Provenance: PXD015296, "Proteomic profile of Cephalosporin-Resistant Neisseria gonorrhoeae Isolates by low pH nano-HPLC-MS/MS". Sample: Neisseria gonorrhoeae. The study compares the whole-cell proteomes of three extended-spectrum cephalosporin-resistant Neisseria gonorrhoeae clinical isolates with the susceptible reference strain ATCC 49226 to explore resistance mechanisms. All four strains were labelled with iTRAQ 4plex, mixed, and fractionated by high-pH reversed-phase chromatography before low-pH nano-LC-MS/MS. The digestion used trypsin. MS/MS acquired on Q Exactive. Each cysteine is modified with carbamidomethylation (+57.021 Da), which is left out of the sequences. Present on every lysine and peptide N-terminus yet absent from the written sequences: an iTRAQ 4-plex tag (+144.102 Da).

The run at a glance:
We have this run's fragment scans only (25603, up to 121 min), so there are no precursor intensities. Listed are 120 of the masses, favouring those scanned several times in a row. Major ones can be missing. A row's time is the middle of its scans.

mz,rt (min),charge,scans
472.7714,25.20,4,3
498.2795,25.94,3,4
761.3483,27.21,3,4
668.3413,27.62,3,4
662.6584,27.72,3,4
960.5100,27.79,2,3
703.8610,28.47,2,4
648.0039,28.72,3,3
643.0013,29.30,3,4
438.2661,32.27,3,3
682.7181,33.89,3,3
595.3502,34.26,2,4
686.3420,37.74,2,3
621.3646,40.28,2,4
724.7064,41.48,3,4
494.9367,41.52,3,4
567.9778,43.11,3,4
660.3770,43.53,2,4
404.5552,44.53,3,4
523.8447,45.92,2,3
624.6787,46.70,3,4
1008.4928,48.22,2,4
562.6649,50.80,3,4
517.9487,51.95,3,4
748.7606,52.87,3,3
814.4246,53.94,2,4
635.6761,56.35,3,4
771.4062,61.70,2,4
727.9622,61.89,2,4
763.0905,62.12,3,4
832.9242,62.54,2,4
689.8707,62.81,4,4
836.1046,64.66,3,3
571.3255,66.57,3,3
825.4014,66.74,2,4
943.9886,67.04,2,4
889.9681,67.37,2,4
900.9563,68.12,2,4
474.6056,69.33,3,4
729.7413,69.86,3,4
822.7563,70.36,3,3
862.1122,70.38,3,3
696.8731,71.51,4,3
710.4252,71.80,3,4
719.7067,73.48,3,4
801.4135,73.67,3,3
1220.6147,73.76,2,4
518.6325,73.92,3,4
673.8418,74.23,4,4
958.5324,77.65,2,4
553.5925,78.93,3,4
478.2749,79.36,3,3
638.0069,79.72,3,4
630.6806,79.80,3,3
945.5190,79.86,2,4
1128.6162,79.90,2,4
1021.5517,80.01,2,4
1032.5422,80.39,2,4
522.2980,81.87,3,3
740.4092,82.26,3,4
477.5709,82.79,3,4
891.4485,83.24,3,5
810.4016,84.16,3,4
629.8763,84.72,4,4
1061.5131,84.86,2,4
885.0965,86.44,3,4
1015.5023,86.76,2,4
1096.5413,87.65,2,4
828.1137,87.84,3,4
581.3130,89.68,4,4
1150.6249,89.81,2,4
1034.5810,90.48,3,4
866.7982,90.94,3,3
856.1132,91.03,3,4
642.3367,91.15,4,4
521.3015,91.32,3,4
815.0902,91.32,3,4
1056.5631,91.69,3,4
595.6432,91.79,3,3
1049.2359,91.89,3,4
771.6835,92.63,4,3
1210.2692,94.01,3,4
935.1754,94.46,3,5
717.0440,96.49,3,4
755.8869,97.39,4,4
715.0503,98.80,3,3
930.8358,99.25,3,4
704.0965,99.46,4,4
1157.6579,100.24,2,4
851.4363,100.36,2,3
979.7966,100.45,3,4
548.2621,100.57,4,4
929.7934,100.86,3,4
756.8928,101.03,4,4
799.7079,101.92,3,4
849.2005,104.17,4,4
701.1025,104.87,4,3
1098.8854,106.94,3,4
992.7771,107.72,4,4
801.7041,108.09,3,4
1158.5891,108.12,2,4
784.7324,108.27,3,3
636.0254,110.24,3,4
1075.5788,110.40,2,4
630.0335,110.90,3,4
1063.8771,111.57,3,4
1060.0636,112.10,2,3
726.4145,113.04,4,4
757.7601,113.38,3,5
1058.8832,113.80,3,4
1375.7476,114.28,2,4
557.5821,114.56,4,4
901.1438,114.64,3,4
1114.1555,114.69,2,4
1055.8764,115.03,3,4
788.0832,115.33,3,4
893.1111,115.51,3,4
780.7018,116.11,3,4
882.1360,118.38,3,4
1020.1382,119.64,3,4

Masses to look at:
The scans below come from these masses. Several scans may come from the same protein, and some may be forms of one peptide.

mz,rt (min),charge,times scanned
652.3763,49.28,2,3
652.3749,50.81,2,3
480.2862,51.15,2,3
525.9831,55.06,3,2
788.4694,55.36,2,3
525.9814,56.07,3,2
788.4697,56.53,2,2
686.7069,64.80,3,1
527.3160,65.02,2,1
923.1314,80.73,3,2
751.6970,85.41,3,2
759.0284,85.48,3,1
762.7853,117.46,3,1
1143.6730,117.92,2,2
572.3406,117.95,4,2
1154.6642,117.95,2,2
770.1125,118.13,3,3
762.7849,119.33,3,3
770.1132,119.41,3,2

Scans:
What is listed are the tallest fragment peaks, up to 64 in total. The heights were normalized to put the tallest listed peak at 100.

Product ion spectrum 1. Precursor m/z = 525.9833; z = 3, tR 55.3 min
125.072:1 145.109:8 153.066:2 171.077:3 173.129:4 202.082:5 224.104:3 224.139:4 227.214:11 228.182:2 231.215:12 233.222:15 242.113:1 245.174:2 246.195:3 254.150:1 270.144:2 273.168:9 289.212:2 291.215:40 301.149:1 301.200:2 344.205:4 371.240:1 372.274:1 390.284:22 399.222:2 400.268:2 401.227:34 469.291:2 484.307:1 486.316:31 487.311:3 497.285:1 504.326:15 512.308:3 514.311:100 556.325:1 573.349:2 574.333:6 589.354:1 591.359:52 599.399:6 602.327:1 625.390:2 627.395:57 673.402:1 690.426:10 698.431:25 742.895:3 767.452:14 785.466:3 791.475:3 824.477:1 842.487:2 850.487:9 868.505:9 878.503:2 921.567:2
Fragment ions:
whole tag: 145.109
internal-SN: 202.082
a1: 245.174
b1: 273.168
y1: 291.215
internal-VSN: 301.149
b2: 344.205
y2-H2O: 372.274
y2: 390.284
b3: 401.227
y3-H2O: 486.316
b4-NH3: 497.285
y3: 504.326
b4: 514.311
y4-H2O: 573.349
y4-NH3: 574.333
y4: 591.359
a5: 599.399
b5: 627.395
y5-NH3: 673.402
y5: 690.426
b6: 698.431
b7-H2O: 767.452
b7: 785.466
y6: 791.475
b8-H2O: 868.505
y7: 878.503
Sequence: QAGLIASTVSNVK - confident

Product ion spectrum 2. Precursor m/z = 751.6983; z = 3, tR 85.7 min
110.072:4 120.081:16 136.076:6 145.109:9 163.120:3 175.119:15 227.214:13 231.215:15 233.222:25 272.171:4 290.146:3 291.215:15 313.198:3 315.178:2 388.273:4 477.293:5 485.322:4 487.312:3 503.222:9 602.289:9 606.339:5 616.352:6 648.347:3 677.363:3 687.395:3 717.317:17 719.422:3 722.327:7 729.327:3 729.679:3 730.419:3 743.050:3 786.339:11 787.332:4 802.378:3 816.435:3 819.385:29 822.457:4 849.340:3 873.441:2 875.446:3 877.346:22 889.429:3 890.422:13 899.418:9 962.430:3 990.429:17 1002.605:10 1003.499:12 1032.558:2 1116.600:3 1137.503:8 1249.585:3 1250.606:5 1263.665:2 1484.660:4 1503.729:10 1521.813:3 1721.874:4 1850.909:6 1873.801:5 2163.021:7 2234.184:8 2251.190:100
Fragment ions:
Imm-F: 120.081
whole tag: 145.109
y1: 175.119
y2: 290.146
b3: 503.222
b4: 602.289
b5: 717.317
y6: 722.327
y7: 819.385
b6: 877.346
y8: 890.422
b7: 990.429
y9: 1003.499
y10: 1116.600
b8: 1137.503
y11: 1263.665
Sequence: DNEVDCIFLIAPTTTEDR - confident

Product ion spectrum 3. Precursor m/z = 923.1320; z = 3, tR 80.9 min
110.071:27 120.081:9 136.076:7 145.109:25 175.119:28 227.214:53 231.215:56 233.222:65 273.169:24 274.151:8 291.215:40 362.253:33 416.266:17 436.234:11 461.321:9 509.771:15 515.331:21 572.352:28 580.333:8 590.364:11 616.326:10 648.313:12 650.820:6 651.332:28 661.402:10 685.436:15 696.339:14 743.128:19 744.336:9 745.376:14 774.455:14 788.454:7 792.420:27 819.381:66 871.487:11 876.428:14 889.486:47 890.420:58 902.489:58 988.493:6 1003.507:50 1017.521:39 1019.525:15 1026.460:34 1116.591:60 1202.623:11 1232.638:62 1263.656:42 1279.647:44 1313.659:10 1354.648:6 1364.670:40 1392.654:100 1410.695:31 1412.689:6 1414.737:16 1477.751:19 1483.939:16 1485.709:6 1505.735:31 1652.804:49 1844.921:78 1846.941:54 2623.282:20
Against scan 2, the neutral mass is about 514.30 Da heavier. Recurring here: that scan's y1, y7, y8, y9, y10 and y11.
Fragment ions:
Imm-F: 120.081
whole tag: 145.109
y1: 175.119
b1: 274.151
b5-NH3++: 436.234
b8++: 616.326
b9++: 696.339
b4: 774.455
y7: 819.381
b5-NH3: 871.487
y8: 890.420
y9: 1003.507
y10: 1116.591
y11: 1263.656
Sequence: ELKDNEVDCIFLIAPTTTEDR - probable

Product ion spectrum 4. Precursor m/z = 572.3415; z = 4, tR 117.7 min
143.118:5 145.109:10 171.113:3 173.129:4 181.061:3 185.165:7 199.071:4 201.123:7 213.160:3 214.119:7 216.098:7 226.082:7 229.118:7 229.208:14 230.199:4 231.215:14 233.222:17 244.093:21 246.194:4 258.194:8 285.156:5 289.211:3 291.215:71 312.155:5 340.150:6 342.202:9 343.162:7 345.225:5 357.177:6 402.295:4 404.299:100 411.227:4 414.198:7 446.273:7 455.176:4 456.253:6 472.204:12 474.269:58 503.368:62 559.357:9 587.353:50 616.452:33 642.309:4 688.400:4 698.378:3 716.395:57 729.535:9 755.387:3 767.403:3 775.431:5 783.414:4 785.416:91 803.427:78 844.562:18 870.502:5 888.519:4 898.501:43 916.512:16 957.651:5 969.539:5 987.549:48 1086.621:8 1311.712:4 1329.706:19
Fragment ions:
internal-AV-CO: 143.118
whole tag: 145.109
internal-AV: 171.113
internal-SI-CO: 173.129
internal-LV-CO: 185.165
internal-SI: 201.123
internal-LV: 213.160
internal-VN: 214.119
internal-NE-CO: 216.098
internal-NE-H2O: 226.082
internal-ID: 229.118
a1: 230.199
internal-NE: 244.093
b1: 258.194
internal-AVN: 285.156
y1: 291.215
internal-IDI: 342.202
internal-VNE: 343.162
b2: 345.225
internal-NEI: 357.177
y2: 404.299
internal-AVNE: 414.198
a3: 446.273
b3-H2O: 456.253
internal-NEID: 472.204
b3: 474.269
y3: 503.368
a4: 559.357
b4: 587.353
y4: 616.452
a5: 688.400
b5-H2O: 698.378
b5: 716.395
y5: 729.535
a6: 775.431
b6-H2O: 785.416
b6: 803.427
y6: 844.562
a7: 888.519
b7-H2O: 898.501
b7: 916.512
y7: 957.651
b8-H2O: 969.539
b8: 987.549
b9: 1086.621
b11: 1329.706
Sequence: LSELESIAVNEIDILVLK - confident

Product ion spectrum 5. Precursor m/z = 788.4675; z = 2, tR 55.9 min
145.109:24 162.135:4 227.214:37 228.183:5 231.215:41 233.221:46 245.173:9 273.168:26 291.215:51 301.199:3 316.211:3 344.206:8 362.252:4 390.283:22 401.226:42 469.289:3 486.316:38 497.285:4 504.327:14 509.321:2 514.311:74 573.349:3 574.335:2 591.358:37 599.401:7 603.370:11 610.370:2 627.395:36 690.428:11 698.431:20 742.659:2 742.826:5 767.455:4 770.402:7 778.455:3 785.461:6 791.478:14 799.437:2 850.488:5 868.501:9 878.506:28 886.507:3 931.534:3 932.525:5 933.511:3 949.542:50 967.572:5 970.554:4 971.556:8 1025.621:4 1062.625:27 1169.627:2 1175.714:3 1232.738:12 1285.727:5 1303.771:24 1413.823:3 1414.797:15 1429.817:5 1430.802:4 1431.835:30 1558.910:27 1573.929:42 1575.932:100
The same neutral mass as scan 1, at another charge. The peaks in common include that scan's b7, y1, y2, y3, y4, y5, y6 and y7.
Fragment ions:
whole tag: 145.109
a1: 245.173
b1: 273.168
y1: 291.215
a2: 316.211
b2: 344.206
y2: 390.283
b3: 401.226
y3-H2O: 486.316
b4-NH3: 497.285
y3: 504.327
b4: 514.311
y4-H2O: 573.349
y4-NH3: 574.335
y4: 591.358
a5: 599.401
b5-NH3: 610.370
b5: 627.395
y5: 690.428
b6: 698.431
b7-H2O: 767.455
b7: 785.461
y6: 791.478
b8-H2O: 868.501
y7: 878.506
b8: 886.507
y8-H2O: 931.534
y8-NH3: 932.525
y8: 949.542
b9-H2O: 967.572
y9: 1062.625
b11-NH3: 1169.627
y10: 1175.714
y11: 1232.738
b12: 1285.727
y12: 1303.771
p: 1575.932
Sequence: QAGLIASTVSNVK - confident

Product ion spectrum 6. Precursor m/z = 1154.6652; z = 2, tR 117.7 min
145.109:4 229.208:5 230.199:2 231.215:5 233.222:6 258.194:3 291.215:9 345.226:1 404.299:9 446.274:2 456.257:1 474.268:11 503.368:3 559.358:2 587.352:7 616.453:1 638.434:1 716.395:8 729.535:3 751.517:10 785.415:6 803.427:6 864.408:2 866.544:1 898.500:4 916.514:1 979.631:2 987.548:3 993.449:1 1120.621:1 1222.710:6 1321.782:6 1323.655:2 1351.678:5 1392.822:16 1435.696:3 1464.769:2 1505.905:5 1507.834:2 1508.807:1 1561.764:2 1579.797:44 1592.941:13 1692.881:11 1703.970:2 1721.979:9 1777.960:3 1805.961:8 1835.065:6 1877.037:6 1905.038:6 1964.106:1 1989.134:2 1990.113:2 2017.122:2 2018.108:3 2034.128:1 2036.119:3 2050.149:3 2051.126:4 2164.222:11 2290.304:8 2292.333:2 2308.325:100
Compared with scan 4, the neutral mass is about 21.98 Da heavier. Recurring here: scan 4's b6, b7, b8, y1, y2, y3, y4 and y5. Shifted by that mass: scan 4's y6 to 866.544, y7 to 979.631.
Fragment ions:
whole tag: 145.109
a1: 230.199
b1: 258.194
y1: 291.215
b2: 345.226
y2: 404.299
a3: 446.274
b3-H2O: 456.257
b3: 474.268
y3: 503.368
a4: 559.358
b4: 587.352
y4: 616.453
b5: 716.395
y5: 729.535
b6-H2O: 785.415
b6: 803.427
y6: 866.544
b7-H2O: 898.500
b7: 916.514
y7: 979.631
b8: 987.548
y9: 1222.710
y10: 1321.782
y11: 1392.822
y12: 1505.905
b13: 1579.797
y13: 1592.941
b14: 1692.881
y14-H2O: 1703.970
y14: 1721.979
a15: 1777.960
b15: 1805.961
y15: 1835.065
a16: 1877.037
b16: 1905.038
y16: 1964.106
a17: 1990.113
b17: 2018.108
y17-NH3: 2034.128
y17: 2051.126
p: 2308.325
Sequence: LSELESIAVNEIDILVLK, carrying a sodium ion in place of a proton (+21.982 Da) at an undetermined site - probable

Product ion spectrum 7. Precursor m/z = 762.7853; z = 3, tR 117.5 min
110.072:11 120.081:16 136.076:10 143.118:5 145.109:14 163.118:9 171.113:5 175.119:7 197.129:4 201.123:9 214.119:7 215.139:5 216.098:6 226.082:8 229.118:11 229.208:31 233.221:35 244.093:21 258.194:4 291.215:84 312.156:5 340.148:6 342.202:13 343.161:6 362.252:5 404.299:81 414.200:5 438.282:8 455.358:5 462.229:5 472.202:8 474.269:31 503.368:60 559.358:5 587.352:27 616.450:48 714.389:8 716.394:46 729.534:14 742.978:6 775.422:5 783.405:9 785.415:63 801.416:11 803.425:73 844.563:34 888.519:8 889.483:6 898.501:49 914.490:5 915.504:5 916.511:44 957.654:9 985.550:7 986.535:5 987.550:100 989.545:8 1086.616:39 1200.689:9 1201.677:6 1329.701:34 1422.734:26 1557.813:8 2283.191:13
The same neutral mass as scan 4, in a different charge state and at about the same time. Recurring here: scan 4's b11, y1, y2, y3, y4, y5, y6 and y7.
Fragment ions:
internal-AV-CO: 143.118
whole tag: 145.109
internal-AV: 171.113
internal-SI: 201.123
internal-VN: 214.119
internal-NE-CO: 216.098
internal-NE-H2O: 226.082
internal-ID: 229.118
internal-NE: 244.093
b1: 258.194
y1: 291.215
internal-IDI: 342.202
internal-VNE: 343.161
y2: 404.299
internal-AVNE: 414.200
internal-NEID: 472.202
b3: 474.269
y3: 503.368
a4: 559.358
b4: 587.352
y4: 616.450
b5: 716.394
y5: 729.534
b6-H2O: 785.415
b6: 803.425
y6: 844.563
a7: 888.519
b7-H2O: 898.501
b7: 916.511
y7: 957.654
b8: 987.550
b9: 1086.616
b11: 1329.701
b13: 1557.813
Sequence: LSELESIAVNEIDILVLK - confident

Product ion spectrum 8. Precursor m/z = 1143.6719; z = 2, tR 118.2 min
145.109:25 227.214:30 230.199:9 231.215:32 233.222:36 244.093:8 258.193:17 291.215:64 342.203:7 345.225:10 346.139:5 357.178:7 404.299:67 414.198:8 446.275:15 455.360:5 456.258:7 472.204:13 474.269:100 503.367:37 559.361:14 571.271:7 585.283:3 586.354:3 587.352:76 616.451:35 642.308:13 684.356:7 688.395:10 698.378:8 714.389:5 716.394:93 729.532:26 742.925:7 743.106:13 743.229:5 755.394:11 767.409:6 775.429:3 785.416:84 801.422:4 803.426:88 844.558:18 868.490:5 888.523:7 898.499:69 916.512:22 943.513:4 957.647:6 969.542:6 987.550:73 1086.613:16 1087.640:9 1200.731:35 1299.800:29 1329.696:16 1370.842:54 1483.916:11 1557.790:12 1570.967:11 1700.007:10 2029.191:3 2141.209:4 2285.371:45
The same neutral mass as scan 7, at another charge. The peaks in common include that scan's b11, y1, y2, y3, y4, y5, y6 and y7.
Fragment ions:
whole tag: 145.109
a1: 230.199
internal-NE: 244.093
b1: 258.193
y1: 291.215
internal-IDI: 342.203
b2: 345.225
internal-NEI: 357.178
y2: 404.299
internal-AVNE: 414.198
a3: 446.275
b3-H2O: 456.258
internal-NEID: 472.204
b3: 474.269
y3: 503.367
a4: 559.361
b4: 587.352
y4: 616.451
a5: 688.395
b5-H2O: 698.378
b5: 716.394
y5: 729.532
a6: 775.429
b6-H2O: 785.416
b6: 803.426
y6: 844.558
b7-H2O: 898.499
b7: 916.512
y7: 957.647
b8-H2O: 969.542
b8: 987.550
b9: 1086.613
y9: 1200.731
y10: 1299.800
b11: 1329.696
y11: 1370.842
y12: 1483.916
y13: 1570.967
y14: 1700.007
Sequence: LSELESIAVNEIDILVLK - confident

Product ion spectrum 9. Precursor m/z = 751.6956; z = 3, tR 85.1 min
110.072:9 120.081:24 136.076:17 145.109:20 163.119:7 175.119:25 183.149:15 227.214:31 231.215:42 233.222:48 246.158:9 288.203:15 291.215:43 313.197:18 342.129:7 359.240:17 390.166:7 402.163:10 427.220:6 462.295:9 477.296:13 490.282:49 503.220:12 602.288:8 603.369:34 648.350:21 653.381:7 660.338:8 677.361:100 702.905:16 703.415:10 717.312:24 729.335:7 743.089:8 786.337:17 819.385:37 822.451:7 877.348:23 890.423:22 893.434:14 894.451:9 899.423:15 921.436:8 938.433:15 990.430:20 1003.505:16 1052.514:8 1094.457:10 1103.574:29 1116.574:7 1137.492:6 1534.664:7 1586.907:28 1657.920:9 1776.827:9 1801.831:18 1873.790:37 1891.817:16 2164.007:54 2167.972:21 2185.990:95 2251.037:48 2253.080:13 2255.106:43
Same precursor as scan 2. The peaks in common include that scan's b5, b6, b7, b8, y1, y7, y8 and y9.
Fragment ions:
Imm-F: 120.081
whole tag: 145.109
y1: 175.119
y3-NH3: 402.163
b3: 503.220
b4: 602.288
b5: 717.312
y7: 819.385
b6: 877.348
y8: 890.423
b7: 990.430
y9: 1003.505
y10: 1116.574
b8: 1137.492
p: 2253.080
Sequence: DNEVDCIFLIAPTTTEDR - confident

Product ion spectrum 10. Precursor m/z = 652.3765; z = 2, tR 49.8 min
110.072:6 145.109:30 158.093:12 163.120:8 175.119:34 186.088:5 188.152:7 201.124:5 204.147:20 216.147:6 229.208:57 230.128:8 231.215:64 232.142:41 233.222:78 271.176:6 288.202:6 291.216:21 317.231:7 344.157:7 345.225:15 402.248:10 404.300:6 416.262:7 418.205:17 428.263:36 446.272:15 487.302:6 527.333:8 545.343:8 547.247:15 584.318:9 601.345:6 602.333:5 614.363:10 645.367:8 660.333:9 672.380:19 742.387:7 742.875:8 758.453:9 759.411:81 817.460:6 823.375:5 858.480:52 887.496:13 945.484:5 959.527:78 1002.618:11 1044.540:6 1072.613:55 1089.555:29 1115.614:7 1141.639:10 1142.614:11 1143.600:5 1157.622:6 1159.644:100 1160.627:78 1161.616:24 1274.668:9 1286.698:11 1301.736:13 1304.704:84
Fragment ions:
whole tag: 145.109
y1-NH3: 158.093
y1: 175.119
a1: 204.147
b1: 232.142
y2-NH3: 271.176
y2: 288.202
a2: 317.231
internal-SANA: 344.157
b2: 345.225
y3: 416.262
b3-H2O: 428.263
b3: 446.272
y4: 487.302
b4-H2O: 527.333
b4: 545.343
y5-NH3: 584.318
y5: 601.345
b5-H2O: 614.363
y6: 672.380
y7-NH3: 742.387
y7: 759.411
b7: 817.460
y8: 858.480
y9: 959.527
y10: 1072.613
Sequence: SLTVSANAQLR - confident
Looks chimeric with: ASDEIQTALGR, charge 2, m/z 652.85; its peaks: b3 418.205, b4 547.247, y6 645.367, b5 660.333, y7 758.453, y8 887.496, y10 1089.555

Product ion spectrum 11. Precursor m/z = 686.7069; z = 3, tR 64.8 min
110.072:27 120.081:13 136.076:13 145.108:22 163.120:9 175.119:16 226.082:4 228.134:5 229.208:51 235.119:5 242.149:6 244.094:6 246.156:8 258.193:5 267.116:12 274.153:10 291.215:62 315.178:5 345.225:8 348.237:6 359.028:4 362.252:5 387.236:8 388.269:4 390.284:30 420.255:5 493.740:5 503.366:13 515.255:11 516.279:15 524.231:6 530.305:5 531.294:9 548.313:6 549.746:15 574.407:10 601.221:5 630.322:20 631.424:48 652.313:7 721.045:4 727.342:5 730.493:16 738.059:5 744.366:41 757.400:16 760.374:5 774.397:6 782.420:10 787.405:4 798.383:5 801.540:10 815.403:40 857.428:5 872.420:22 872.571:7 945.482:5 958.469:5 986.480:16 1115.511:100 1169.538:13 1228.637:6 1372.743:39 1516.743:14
Fragment ions:
whole tag: 145.108
internal-EN-H2O: 226.082
internal-AVG: 228.134
internal-AAV: 242.149
internal-EN: 244.094
a1: 246.156
b1: 274.153
y1: 291.215
b2: 387.236
y2: 390.284
y3: 503.366
b3: 516.279
y4: 574.407
b4: 630.322
y5: 631.424
b5-NH3: 727.342
y6: 730.493
b5: 744.366
a6: 787.405
b6-NH3: 798.383
y7: 801.540
b6: 815.403
b7: 872.420
y8: 872.571
b9: 1115.511
Sequence: EIENNAGNEAAAVGALVK - confident

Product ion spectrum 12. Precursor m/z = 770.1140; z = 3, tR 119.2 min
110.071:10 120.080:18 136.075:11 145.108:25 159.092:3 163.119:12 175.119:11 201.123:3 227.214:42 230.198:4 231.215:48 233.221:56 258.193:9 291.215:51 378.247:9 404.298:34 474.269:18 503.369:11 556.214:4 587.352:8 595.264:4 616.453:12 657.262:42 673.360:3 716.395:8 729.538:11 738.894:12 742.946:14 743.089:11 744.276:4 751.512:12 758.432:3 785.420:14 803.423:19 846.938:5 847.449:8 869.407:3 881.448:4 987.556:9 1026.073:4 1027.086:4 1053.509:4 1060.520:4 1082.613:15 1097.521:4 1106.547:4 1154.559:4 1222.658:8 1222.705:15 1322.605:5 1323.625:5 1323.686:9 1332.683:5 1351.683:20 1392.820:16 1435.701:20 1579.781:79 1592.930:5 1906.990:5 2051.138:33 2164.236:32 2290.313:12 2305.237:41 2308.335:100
The same neutral mass as scan 6, in a different charge state. A modification may sit on another residue here, which would move the fragments between the two sites. Recurring here: that scan's y2, y3, y4, y5, y9, y11, y13 and y17.
Fragment ions:
whole tag: 145.108
a1: 230.198
b1: 258.193
y1: 291.215
y2: 404.298
b3: 474.269
y3: 503.369
b4: 587.352
y4: 616.453
b5: 716.395
y5: 729.538
b6-H2O: 785.420
b6: 803.423
b8: 987.556
y17++: 1026.073
y9: 1222.705
a11: 1323.686
b11: 1351.683
y11: 1392.820
b13: 1579.781
y13: 1592.930
y17: 2051.138
p: 2308.335
Sequence: LSELESIAVNEIDILVLK with a sodium ion in place of a proton (+21.982 Da); the site is not settled - probable

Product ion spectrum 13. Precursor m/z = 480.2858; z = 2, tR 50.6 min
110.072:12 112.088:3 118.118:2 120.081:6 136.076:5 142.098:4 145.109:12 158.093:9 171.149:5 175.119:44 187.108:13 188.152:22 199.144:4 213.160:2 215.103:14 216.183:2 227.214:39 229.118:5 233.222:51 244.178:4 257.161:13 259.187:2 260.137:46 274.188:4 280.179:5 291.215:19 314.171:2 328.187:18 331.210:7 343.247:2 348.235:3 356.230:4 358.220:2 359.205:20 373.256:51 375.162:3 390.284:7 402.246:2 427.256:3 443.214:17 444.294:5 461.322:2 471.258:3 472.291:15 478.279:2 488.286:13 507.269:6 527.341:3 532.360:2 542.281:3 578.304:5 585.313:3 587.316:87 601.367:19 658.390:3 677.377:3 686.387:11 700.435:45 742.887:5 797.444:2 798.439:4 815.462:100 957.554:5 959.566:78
Fragment ions:
Imm-R-NH3: 112.088
whole tag: 145.109
y1-NH3: 158.093
internal-VV-CO: 171.149
y1: 175.119
internal-DV-CO: 187.108
internal-VV: 199.144
internal-VL: 213.160
internal-DV: 215.103
internal-LD: 229.118
y2-NH3: 257.161
b1: 260.137
y2: 274.188
internal-DVV: 314.171
internal-VLD: 328.187
a2: 331.210
y3-NH3: 356.230
b2: 359.205
y3: 373.256
internal-VLDV: 427.256
a3: 444.294
y4-NH3: 471.258
b3: 472.291
y4: 488.286
b4: 587.316
y5: 601.367
a5: 658.390
b5: 686.387
y6: 700.435
p: 959.566
Sequence: DVLDVVR - confident

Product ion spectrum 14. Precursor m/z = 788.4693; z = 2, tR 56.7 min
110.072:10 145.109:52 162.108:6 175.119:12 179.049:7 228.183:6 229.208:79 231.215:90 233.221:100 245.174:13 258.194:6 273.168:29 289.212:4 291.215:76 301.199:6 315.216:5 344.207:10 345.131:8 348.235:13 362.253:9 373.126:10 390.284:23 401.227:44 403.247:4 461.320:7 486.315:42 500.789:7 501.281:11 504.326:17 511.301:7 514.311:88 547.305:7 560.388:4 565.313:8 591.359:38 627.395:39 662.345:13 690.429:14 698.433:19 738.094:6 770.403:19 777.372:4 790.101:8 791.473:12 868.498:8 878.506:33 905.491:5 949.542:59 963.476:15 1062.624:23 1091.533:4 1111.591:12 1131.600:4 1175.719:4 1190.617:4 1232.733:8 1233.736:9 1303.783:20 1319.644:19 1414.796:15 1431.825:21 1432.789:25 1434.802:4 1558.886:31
Same precursor as scan 5. Recurring here: that scan's y4, y5, y6, y7, y8, y9, y10 and y11.
Fragment ions:
whole tag: 145.109
a1: 245.174
b1: 273.168
y1: 291.215
b2: 344.207
y2: 390.284
b3: 401.227
y3-H2O: 486.315
y3: 504.326
b4: 514.311
y4: 591.359
b5: 627.395
y5: 690.429
b6: 698.433
y6: 791.473
b8-H2O: 868.498
y7: 878.506
y8: 949.542
y9: 1062.624
y10: 1175.719
y11: 1232.733
y11 M+1: 1233.736
Sequence: QAGLIASTVSNVK - confident

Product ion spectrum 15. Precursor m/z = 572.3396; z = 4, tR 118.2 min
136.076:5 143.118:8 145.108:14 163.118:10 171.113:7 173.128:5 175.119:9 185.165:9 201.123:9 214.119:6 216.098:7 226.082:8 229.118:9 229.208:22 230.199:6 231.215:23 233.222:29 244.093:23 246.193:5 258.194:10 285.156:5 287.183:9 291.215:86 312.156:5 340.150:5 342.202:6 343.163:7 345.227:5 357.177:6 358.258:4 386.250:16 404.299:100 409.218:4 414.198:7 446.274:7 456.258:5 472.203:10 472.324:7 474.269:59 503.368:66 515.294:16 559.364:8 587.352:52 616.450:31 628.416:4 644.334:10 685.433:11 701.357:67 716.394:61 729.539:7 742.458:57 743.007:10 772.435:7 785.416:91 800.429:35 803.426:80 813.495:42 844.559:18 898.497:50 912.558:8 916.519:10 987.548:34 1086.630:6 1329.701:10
Same neutral mass as scan 8, at another charge and at about the same time. Shared peaks include that scan's b8, b11, y1, y2, y3, y4, y5 and y6.
Fragment ions:
internal-AV-CO: 143.118
whole tag: 145.108
internal-AV: 171.113
internal-SI-CO: 173.128
internal-SI: 201.123
internal-VN: 214.119
internal-NE-CO: 216.098
internal-NE-H2O: 226.082
internal-ID: 229.118
a1: 230.199
internal-NE: 244.093
b1: 258.194
internal-AVN: 285.156
y1: 291.215
internal-IDI: 342.202
internal-VNE: 343.163
b2: 345.227
internal-NEI: 357.177
y2: 404.299
internal-AVNE: 414.198
a3: 446.274
b3-H2O: 456.258
internal-NEID: 472.203
b3: 474.269
y3: 503.368
b4: 587.352
y4: 616.450
b5: 716.394
y5: 729.539
y12++: 742.458
b6-H2O: 785.416
b6: 803.426
y6: 844.559
b7-H2O: 898.497
b7: 916.519
b8: 987.548
b11: 1329.701
Sequence: LSELESIAVNEIDILVLK - confident

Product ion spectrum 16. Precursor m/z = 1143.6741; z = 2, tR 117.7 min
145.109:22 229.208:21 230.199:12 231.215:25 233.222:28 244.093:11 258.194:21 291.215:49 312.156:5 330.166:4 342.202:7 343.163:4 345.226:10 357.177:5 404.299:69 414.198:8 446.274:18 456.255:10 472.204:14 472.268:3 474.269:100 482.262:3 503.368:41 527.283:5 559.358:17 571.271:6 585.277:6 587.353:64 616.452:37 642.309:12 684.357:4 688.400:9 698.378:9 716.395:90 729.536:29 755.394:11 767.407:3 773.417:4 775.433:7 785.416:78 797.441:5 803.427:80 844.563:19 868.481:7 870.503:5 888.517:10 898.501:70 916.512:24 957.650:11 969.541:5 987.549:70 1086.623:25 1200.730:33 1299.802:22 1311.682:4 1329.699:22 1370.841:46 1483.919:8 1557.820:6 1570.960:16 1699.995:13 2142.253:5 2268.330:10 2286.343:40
Same neutral mass as scan 7, at another charge and at about the same time. Recurring here: scan 7's b13, y1, y2, y3, y4, y5, y6 and y7.
Fragment ions:
whole tag: 145.109
a1: 230.199
internal-NE: 244.093
b1: 258.194
y1: 291.215
internal-SEL-H2O: 312.156
internal-SEL: 330.166
internal-IDI: 342.202
internal-VNE: 343.163
b2: 345.226
internal-NEI: 357.177
y2: 404.299
internal-AVNE: 414.198
a3: 446.274
b3-H2O: 456.255
internal-NEID: 472.204
b3: 474.269
y3: 503.368
a4: 559.358
b4: 587.353
y4: 616.452
a5: 688.400
b5-H2O: 698.378
b5: 716.395
y5: 729.536
a6: 775.433
b6-H2O: 785.416
b6: 803.427
y6: 844.563
a7: 888.517
b7-H2O: 898.501
b7: 916.512
y7: 957.650
b8-H2O: 969.541
b8: 987.549
b9: 1086.623
y9: 1200.730
y10: 1299.802
b11-H2O: 1311.682
b11: 1329.699
y11: 1370.841
y12: 1483.919
b13: 1557.820
y13: 1570.960
y14: 1699.995
p: 2286.343
Sequence: LSELESIAVNEIDILVLK - confident

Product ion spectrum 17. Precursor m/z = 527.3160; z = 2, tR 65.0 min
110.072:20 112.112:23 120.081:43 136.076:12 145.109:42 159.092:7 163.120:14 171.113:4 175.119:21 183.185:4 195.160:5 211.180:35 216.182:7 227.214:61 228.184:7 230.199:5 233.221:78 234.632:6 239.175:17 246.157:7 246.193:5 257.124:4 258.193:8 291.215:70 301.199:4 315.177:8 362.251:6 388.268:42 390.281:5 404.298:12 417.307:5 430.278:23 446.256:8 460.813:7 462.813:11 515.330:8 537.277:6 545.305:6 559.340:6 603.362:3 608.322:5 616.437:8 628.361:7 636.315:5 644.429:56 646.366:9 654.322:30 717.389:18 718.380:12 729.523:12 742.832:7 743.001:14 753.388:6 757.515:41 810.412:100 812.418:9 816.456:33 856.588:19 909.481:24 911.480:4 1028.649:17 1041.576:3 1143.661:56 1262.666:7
Fragment ions: none
Sequence: unassigned

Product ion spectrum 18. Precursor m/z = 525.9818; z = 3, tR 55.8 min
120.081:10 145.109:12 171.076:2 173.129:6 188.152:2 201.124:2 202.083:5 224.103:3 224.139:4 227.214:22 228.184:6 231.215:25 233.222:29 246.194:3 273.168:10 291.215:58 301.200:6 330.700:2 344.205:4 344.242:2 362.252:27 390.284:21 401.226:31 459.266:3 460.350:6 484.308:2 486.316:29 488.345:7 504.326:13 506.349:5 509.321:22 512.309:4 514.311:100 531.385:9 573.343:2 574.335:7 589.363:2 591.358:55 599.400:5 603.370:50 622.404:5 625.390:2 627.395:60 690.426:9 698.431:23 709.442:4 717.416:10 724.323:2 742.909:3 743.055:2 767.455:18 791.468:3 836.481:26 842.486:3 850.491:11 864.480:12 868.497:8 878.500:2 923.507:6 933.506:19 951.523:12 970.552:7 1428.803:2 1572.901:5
The same neutral mass as scan 14, at another charge. Shared peaks include that scan's b6, y1, y2, y3, y4, y5, y6 and y7.
Fragment ions:
whole tag: 145.109
internal-TV-CO: 173.129
internal-TV: 201.124
internal-SN: 202.083
b1: 273.168
y1: 291.215
b2: 344.205
y2: 390.284
b3: 401.226
y3-H2O: 486.316
y3: 504.326
b4: 514.311
y4-H2O: 573.343
y4-NH3: 574.335
y4: 591.358
a5: 599.400
b5: 627.395
y5: 690.426
b6: 698.431
b7-H2O: 767.455
y6: 791.468
b8-H2O: 868.497
y7: 878.500
Sequence: QAGLIASTVSNVK - confident

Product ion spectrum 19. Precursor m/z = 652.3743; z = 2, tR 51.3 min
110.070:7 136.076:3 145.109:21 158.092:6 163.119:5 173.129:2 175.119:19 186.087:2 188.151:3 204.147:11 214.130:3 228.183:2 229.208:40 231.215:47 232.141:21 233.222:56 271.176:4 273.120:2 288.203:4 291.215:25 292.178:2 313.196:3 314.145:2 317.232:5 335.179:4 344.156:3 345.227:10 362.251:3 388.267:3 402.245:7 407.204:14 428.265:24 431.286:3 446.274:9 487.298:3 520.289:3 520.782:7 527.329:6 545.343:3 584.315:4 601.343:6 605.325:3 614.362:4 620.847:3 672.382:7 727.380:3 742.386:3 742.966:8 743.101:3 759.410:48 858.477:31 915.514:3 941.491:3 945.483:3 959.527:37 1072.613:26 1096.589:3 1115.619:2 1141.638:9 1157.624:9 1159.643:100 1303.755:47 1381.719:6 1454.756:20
Same precursor as scan 10, but 2 min later. Shared peaks include scan 10's y2, y4, y5, y6, y7, y8, y9 and y10.
Fragment ions:
whole tag: 145.109
y1-NH3: 158.092
y1: 175.119
a1: 204.147
b1: 232.141
y2-NH3: 271.176
internal-SAN: 273.120
y2: 288.203
internal-NAQ: 314.145
a2: 317.232
internal-SANA: 344.156
b2: 345.227
b3-H2O: 428.265
b3: 446.274
y4: 487.298
b4-H2O: 527.329
b4: 545.343
y5-NH3: 584.315
y5: 601.343
b5-H2O: 614.362
y6: 672.382
y7-NH3: 742.386
y7: 759.410
y8: 858.477
y9: 959.527
y10: 1072.613
p: 1303.755
Sequence: SLTVSANAQLR - confident

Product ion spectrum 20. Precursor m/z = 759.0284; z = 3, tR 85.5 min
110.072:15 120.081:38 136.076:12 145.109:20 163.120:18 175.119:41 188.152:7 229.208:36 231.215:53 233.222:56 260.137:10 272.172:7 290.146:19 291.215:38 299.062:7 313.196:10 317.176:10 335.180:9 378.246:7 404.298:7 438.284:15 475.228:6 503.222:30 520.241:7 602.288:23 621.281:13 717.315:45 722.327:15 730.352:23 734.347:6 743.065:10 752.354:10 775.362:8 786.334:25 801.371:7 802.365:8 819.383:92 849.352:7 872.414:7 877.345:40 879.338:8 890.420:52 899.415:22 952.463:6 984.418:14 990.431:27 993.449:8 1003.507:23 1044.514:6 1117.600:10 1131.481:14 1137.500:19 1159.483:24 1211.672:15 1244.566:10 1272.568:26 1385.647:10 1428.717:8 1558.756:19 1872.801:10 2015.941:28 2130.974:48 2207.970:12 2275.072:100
Fragment ions: none
Sequence: none found

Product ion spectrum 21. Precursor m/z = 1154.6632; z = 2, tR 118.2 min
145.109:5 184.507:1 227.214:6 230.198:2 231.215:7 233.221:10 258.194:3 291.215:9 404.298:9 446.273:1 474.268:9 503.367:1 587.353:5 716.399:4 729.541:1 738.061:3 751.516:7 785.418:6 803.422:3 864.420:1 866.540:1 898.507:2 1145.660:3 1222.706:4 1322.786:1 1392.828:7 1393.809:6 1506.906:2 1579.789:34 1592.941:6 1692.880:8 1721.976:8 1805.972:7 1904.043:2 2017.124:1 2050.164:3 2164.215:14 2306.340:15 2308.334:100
Same precursor as scan 6. Shared peaks include scan 6's y2, y3, y5, y6, y9, y11, y13 and y14.
Fragment ions:
whole tag: 145.109
a1: 230.198
b1: 258.194
y1: 291.215
y2: 404.298
a3: 446.273
b3: 474.268
y3: 503.367
b4: 587.353
b5: 716.399
y5: 729.541
b6-H2O: 785.418
b6: 803.422
y6: 866.540
b7-H2O: 898.507
p-H2O++: 1145.660
y9: 1222.706
y11: 1392.828
b13: 1579.789
y13: 1592.941
b14: 1692.880
y14: 1721.976
b15: 1805.972
p: 2308.334
Sequence: LSELESIAVNEIDILVLK and a sodium ion in place of a proton (+21.982 Da), position not fixed by the fragments - probable

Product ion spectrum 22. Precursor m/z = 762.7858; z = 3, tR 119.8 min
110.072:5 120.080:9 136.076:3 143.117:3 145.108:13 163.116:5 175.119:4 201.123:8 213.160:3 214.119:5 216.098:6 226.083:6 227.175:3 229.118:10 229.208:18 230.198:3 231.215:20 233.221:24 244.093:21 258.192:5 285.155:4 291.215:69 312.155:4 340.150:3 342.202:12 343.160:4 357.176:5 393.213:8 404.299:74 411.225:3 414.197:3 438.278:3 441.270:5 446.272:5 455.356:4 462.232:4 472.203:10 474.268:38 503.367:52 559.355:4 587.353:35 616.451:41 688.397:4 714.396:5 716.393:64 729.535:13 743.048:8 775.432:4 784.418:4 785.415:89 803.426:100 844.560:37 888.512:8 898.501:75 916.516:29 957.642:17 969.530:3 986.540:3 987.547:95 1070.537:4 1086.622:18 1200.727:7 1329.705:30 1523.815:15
Same neutral mass as scan 4, at another charge, but 2 min later. The peaks in common include that scan's b11, y1, y2, y3, y4, y5, y6 and y7.
Fragment ions:
whole tag: 145.108
internal-SI: 201.123
internal-LV: 213.160
internal-VN: 214.119
internal-NE-CO: 216.098
internal-NE-H2O: 226.083
internal-IL: 227.175
internal-ID: 229.118
a1: 230.198
internal-NE: 244.093
b1: 258.192
internal-AVN: 285.155
y1: 291.215
internal-IDI: 342.202
internal-VNE: 343.160
internal-NEI: 357.176
y2: 404.299
internal-AVNE: 414.197
internal-DILV: 441.270
a3: 446.272
internal-NEID: 472.203
b3: 474.268
y3: 503.367
a4: 559.355
b4: 587.353
y4: 616.451
a5: 688.397
b5: 716.393
y5: 729.535
a6: 775.432
b6-H2O: 785.415
b6: 803.426
y6: 844.560
a7: 888.512
b7-H2O: 898.501
b7: 916.516
y7: 957.642
b8-H2O: 969.530
b8: 987.547
b9: 1086.622
y9: 1200.727
b11: 1329.705
Sequence: LSELESIAVNEIDILVLK - confident

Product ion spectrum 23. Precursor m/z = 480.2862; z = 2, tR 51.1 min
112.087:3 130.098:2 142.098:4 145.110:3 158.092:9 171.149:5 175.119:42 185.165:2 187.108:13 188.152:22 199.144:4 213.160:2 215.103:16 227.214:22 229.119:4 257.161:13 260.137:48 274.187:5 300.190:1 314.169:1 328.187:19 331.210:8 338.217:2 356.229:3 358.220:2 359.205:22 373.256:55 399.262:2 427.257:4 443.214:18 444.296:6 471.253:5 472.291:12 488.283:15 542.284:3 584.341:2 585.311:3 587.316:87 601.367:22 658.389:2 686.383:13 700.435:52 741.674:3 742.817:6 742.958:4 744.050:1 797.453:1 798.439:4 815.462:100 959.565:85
The same precursor as scan 13. Recurring here: scan 13's b4, b5, y1, y2, y3, y4, y5 and y6.
Fragment ions:
Imm-R-NH3: 112.087
whole tag: 145.110
y1-NH3: 158.092
internal-VV-CO: 171.149
y1: 175.119
internal-VL-CO: 185.165
internal-DV-CO: 187.108
internal-VV: 199.144
internal-VL: 213.160
internal-DV: 215.103
internal-LD: 229.119
y2-NH3: 257.161
b1: 260.137
y2: 274.187
internal-DVV: 314.169
internal-VLD: 328.187
a2: 331.210
y3-NH3: 356.229
b2: 359.205
y3: 373.256
internal-VLDV: 427.257
a3: 444.296
y4-NH3: 471.253
b3: 472.291
y4: 488.283
y5-NH3: 584.341
b4: 587.316
y5: 601.367
a5: 658.389
b5: 686.383
y6: 700.435
p: 959.565
Sequence: DVLDVVR - confident

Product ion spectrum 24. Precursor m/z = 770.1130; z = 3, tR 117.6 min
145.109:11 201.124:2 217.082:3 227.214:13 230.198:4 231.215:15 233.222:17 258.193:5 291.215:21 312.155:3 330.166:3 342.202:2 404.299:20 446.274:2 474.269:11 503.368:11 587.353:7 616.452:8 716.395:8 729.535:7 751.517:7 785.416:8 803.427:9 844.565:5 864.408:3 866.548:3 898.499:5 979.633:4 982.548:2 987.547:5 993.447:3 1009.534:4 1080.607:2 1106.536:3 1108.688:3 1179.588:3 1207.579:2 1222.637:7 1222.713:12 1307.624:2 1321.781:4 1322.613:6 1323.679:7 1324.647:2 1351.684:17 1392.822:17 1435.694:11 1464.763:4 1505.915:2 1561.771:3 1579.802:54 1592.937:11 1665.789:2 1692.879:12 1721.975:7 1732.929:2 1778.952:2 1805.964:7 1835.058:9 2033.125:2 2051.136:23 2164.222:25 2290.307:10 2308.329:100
Same neutral mass as scan 6, in a different charge state and at about the same time. A modification may sit on another residue here, which would move the fragments between the two sites. Recurring here: that scan's y9, y10, y11, y12, y13, y14, y15 and y17.
Fragment ions:
whole tag: 145.109
internal-SI: 201.124
internal-SE: 217.082
a1: 230.198
b1: 258.193
y1: 291.215
internal-SEL-H2O: 312.155
internal-SEL: 330.166
internal-IDI: 342.202
y2: 404.299
a3: 446.274
b3: 474.269
y3: 503.368
b4: 587.353
y4: 616.452
b5: 716.395
y5: 729.535
b6-H2O: 785.416
b6: 803.427
y6: 844.565
b7-H2O: 898.499
y16++: 982.548
b8: 987.547
y9: 1222.713
y10: 1321.781
b11: 1351.684
y11: 1392.822
b12: 1464.763
y12: 1505.915
b13: 1579.802
y13: 1592.937
b14: 1692.879
y14: 1721.975
b15: 1805.964
y15: 1835.058
y17-H2O: 2033.125
y17: 2051.136
p: 2308.329
Sequence: LSELESIAVNEIDILVLK plus a sodium ion in place of a proton (+21.982 Da), site not determined - probable

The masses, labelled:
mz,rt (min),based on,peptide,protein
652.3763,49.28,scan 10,SLTVSANAQLR,rplO
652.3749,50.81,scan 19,SLTVSANAQLR,rplO
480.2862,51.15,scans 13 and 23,DVLDVVR,trpA
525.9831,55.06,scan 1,QAGLIASTVSNVK,rplO
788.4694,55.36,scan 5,QAGLIASTVSNVK,rplO
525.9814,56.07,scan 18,QAGLIASTVSNVK,rplO
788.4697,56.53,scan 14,QAGLIASTVSNVK,rplO
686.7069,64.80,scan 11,EIENNAGNEAAAVGALVK,trpA
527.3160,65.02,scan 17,no label,-
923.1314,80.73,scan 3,ELKDNEVDCIFLIAPTTTEDR,trpA
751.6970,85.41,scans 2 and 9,DNEVDCIFLIAPTTTEDR,trpA
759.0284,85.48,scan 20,no label,-
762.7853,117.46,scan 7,LSELESIAVNEIDILVLK,rplO
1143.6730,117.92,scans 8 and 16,LSELESIAVNEIDILVLK,rplO
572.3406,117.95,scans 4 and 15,LSELESIAVNEIDILVLK,rplO
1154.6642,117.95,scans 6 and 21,LSELESIAVNEIDILVLK with a sodium ion in place of a proton (+21.982 Da); the site is not settled,rplO
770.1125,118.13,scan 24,"LSELESIAVNEIDILVLK plus a sodium ion in place of a proton (+21.982 Da), site not determined",rplO
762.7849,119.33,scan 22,LSELESIAVNEIDILVLK,rplO
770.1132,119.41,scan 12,"LSELESIAVNEIDILVLK plus a sodium ion in place of a proton (+21.982 Da), site not determined",rplO

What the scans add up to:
- Scans 1, 4, 5, 6, 7, 8, 10, 12, 14, 15, 16, 18, 19, 21, 22 and 24: 3 peptides of Large ribosomal subunit protein uL15 (rplO, Q5F5U6). These scans cover residues 68-109 of its 144 residues.
- Scans 2, 3, 9, 11, 13 and 23: 4 peptides of Tryptophan synthase alpha chain (trpA, Q5F9Y6). These scans cover residues 78-84, 140-160 and 237-254 of its 261 residues.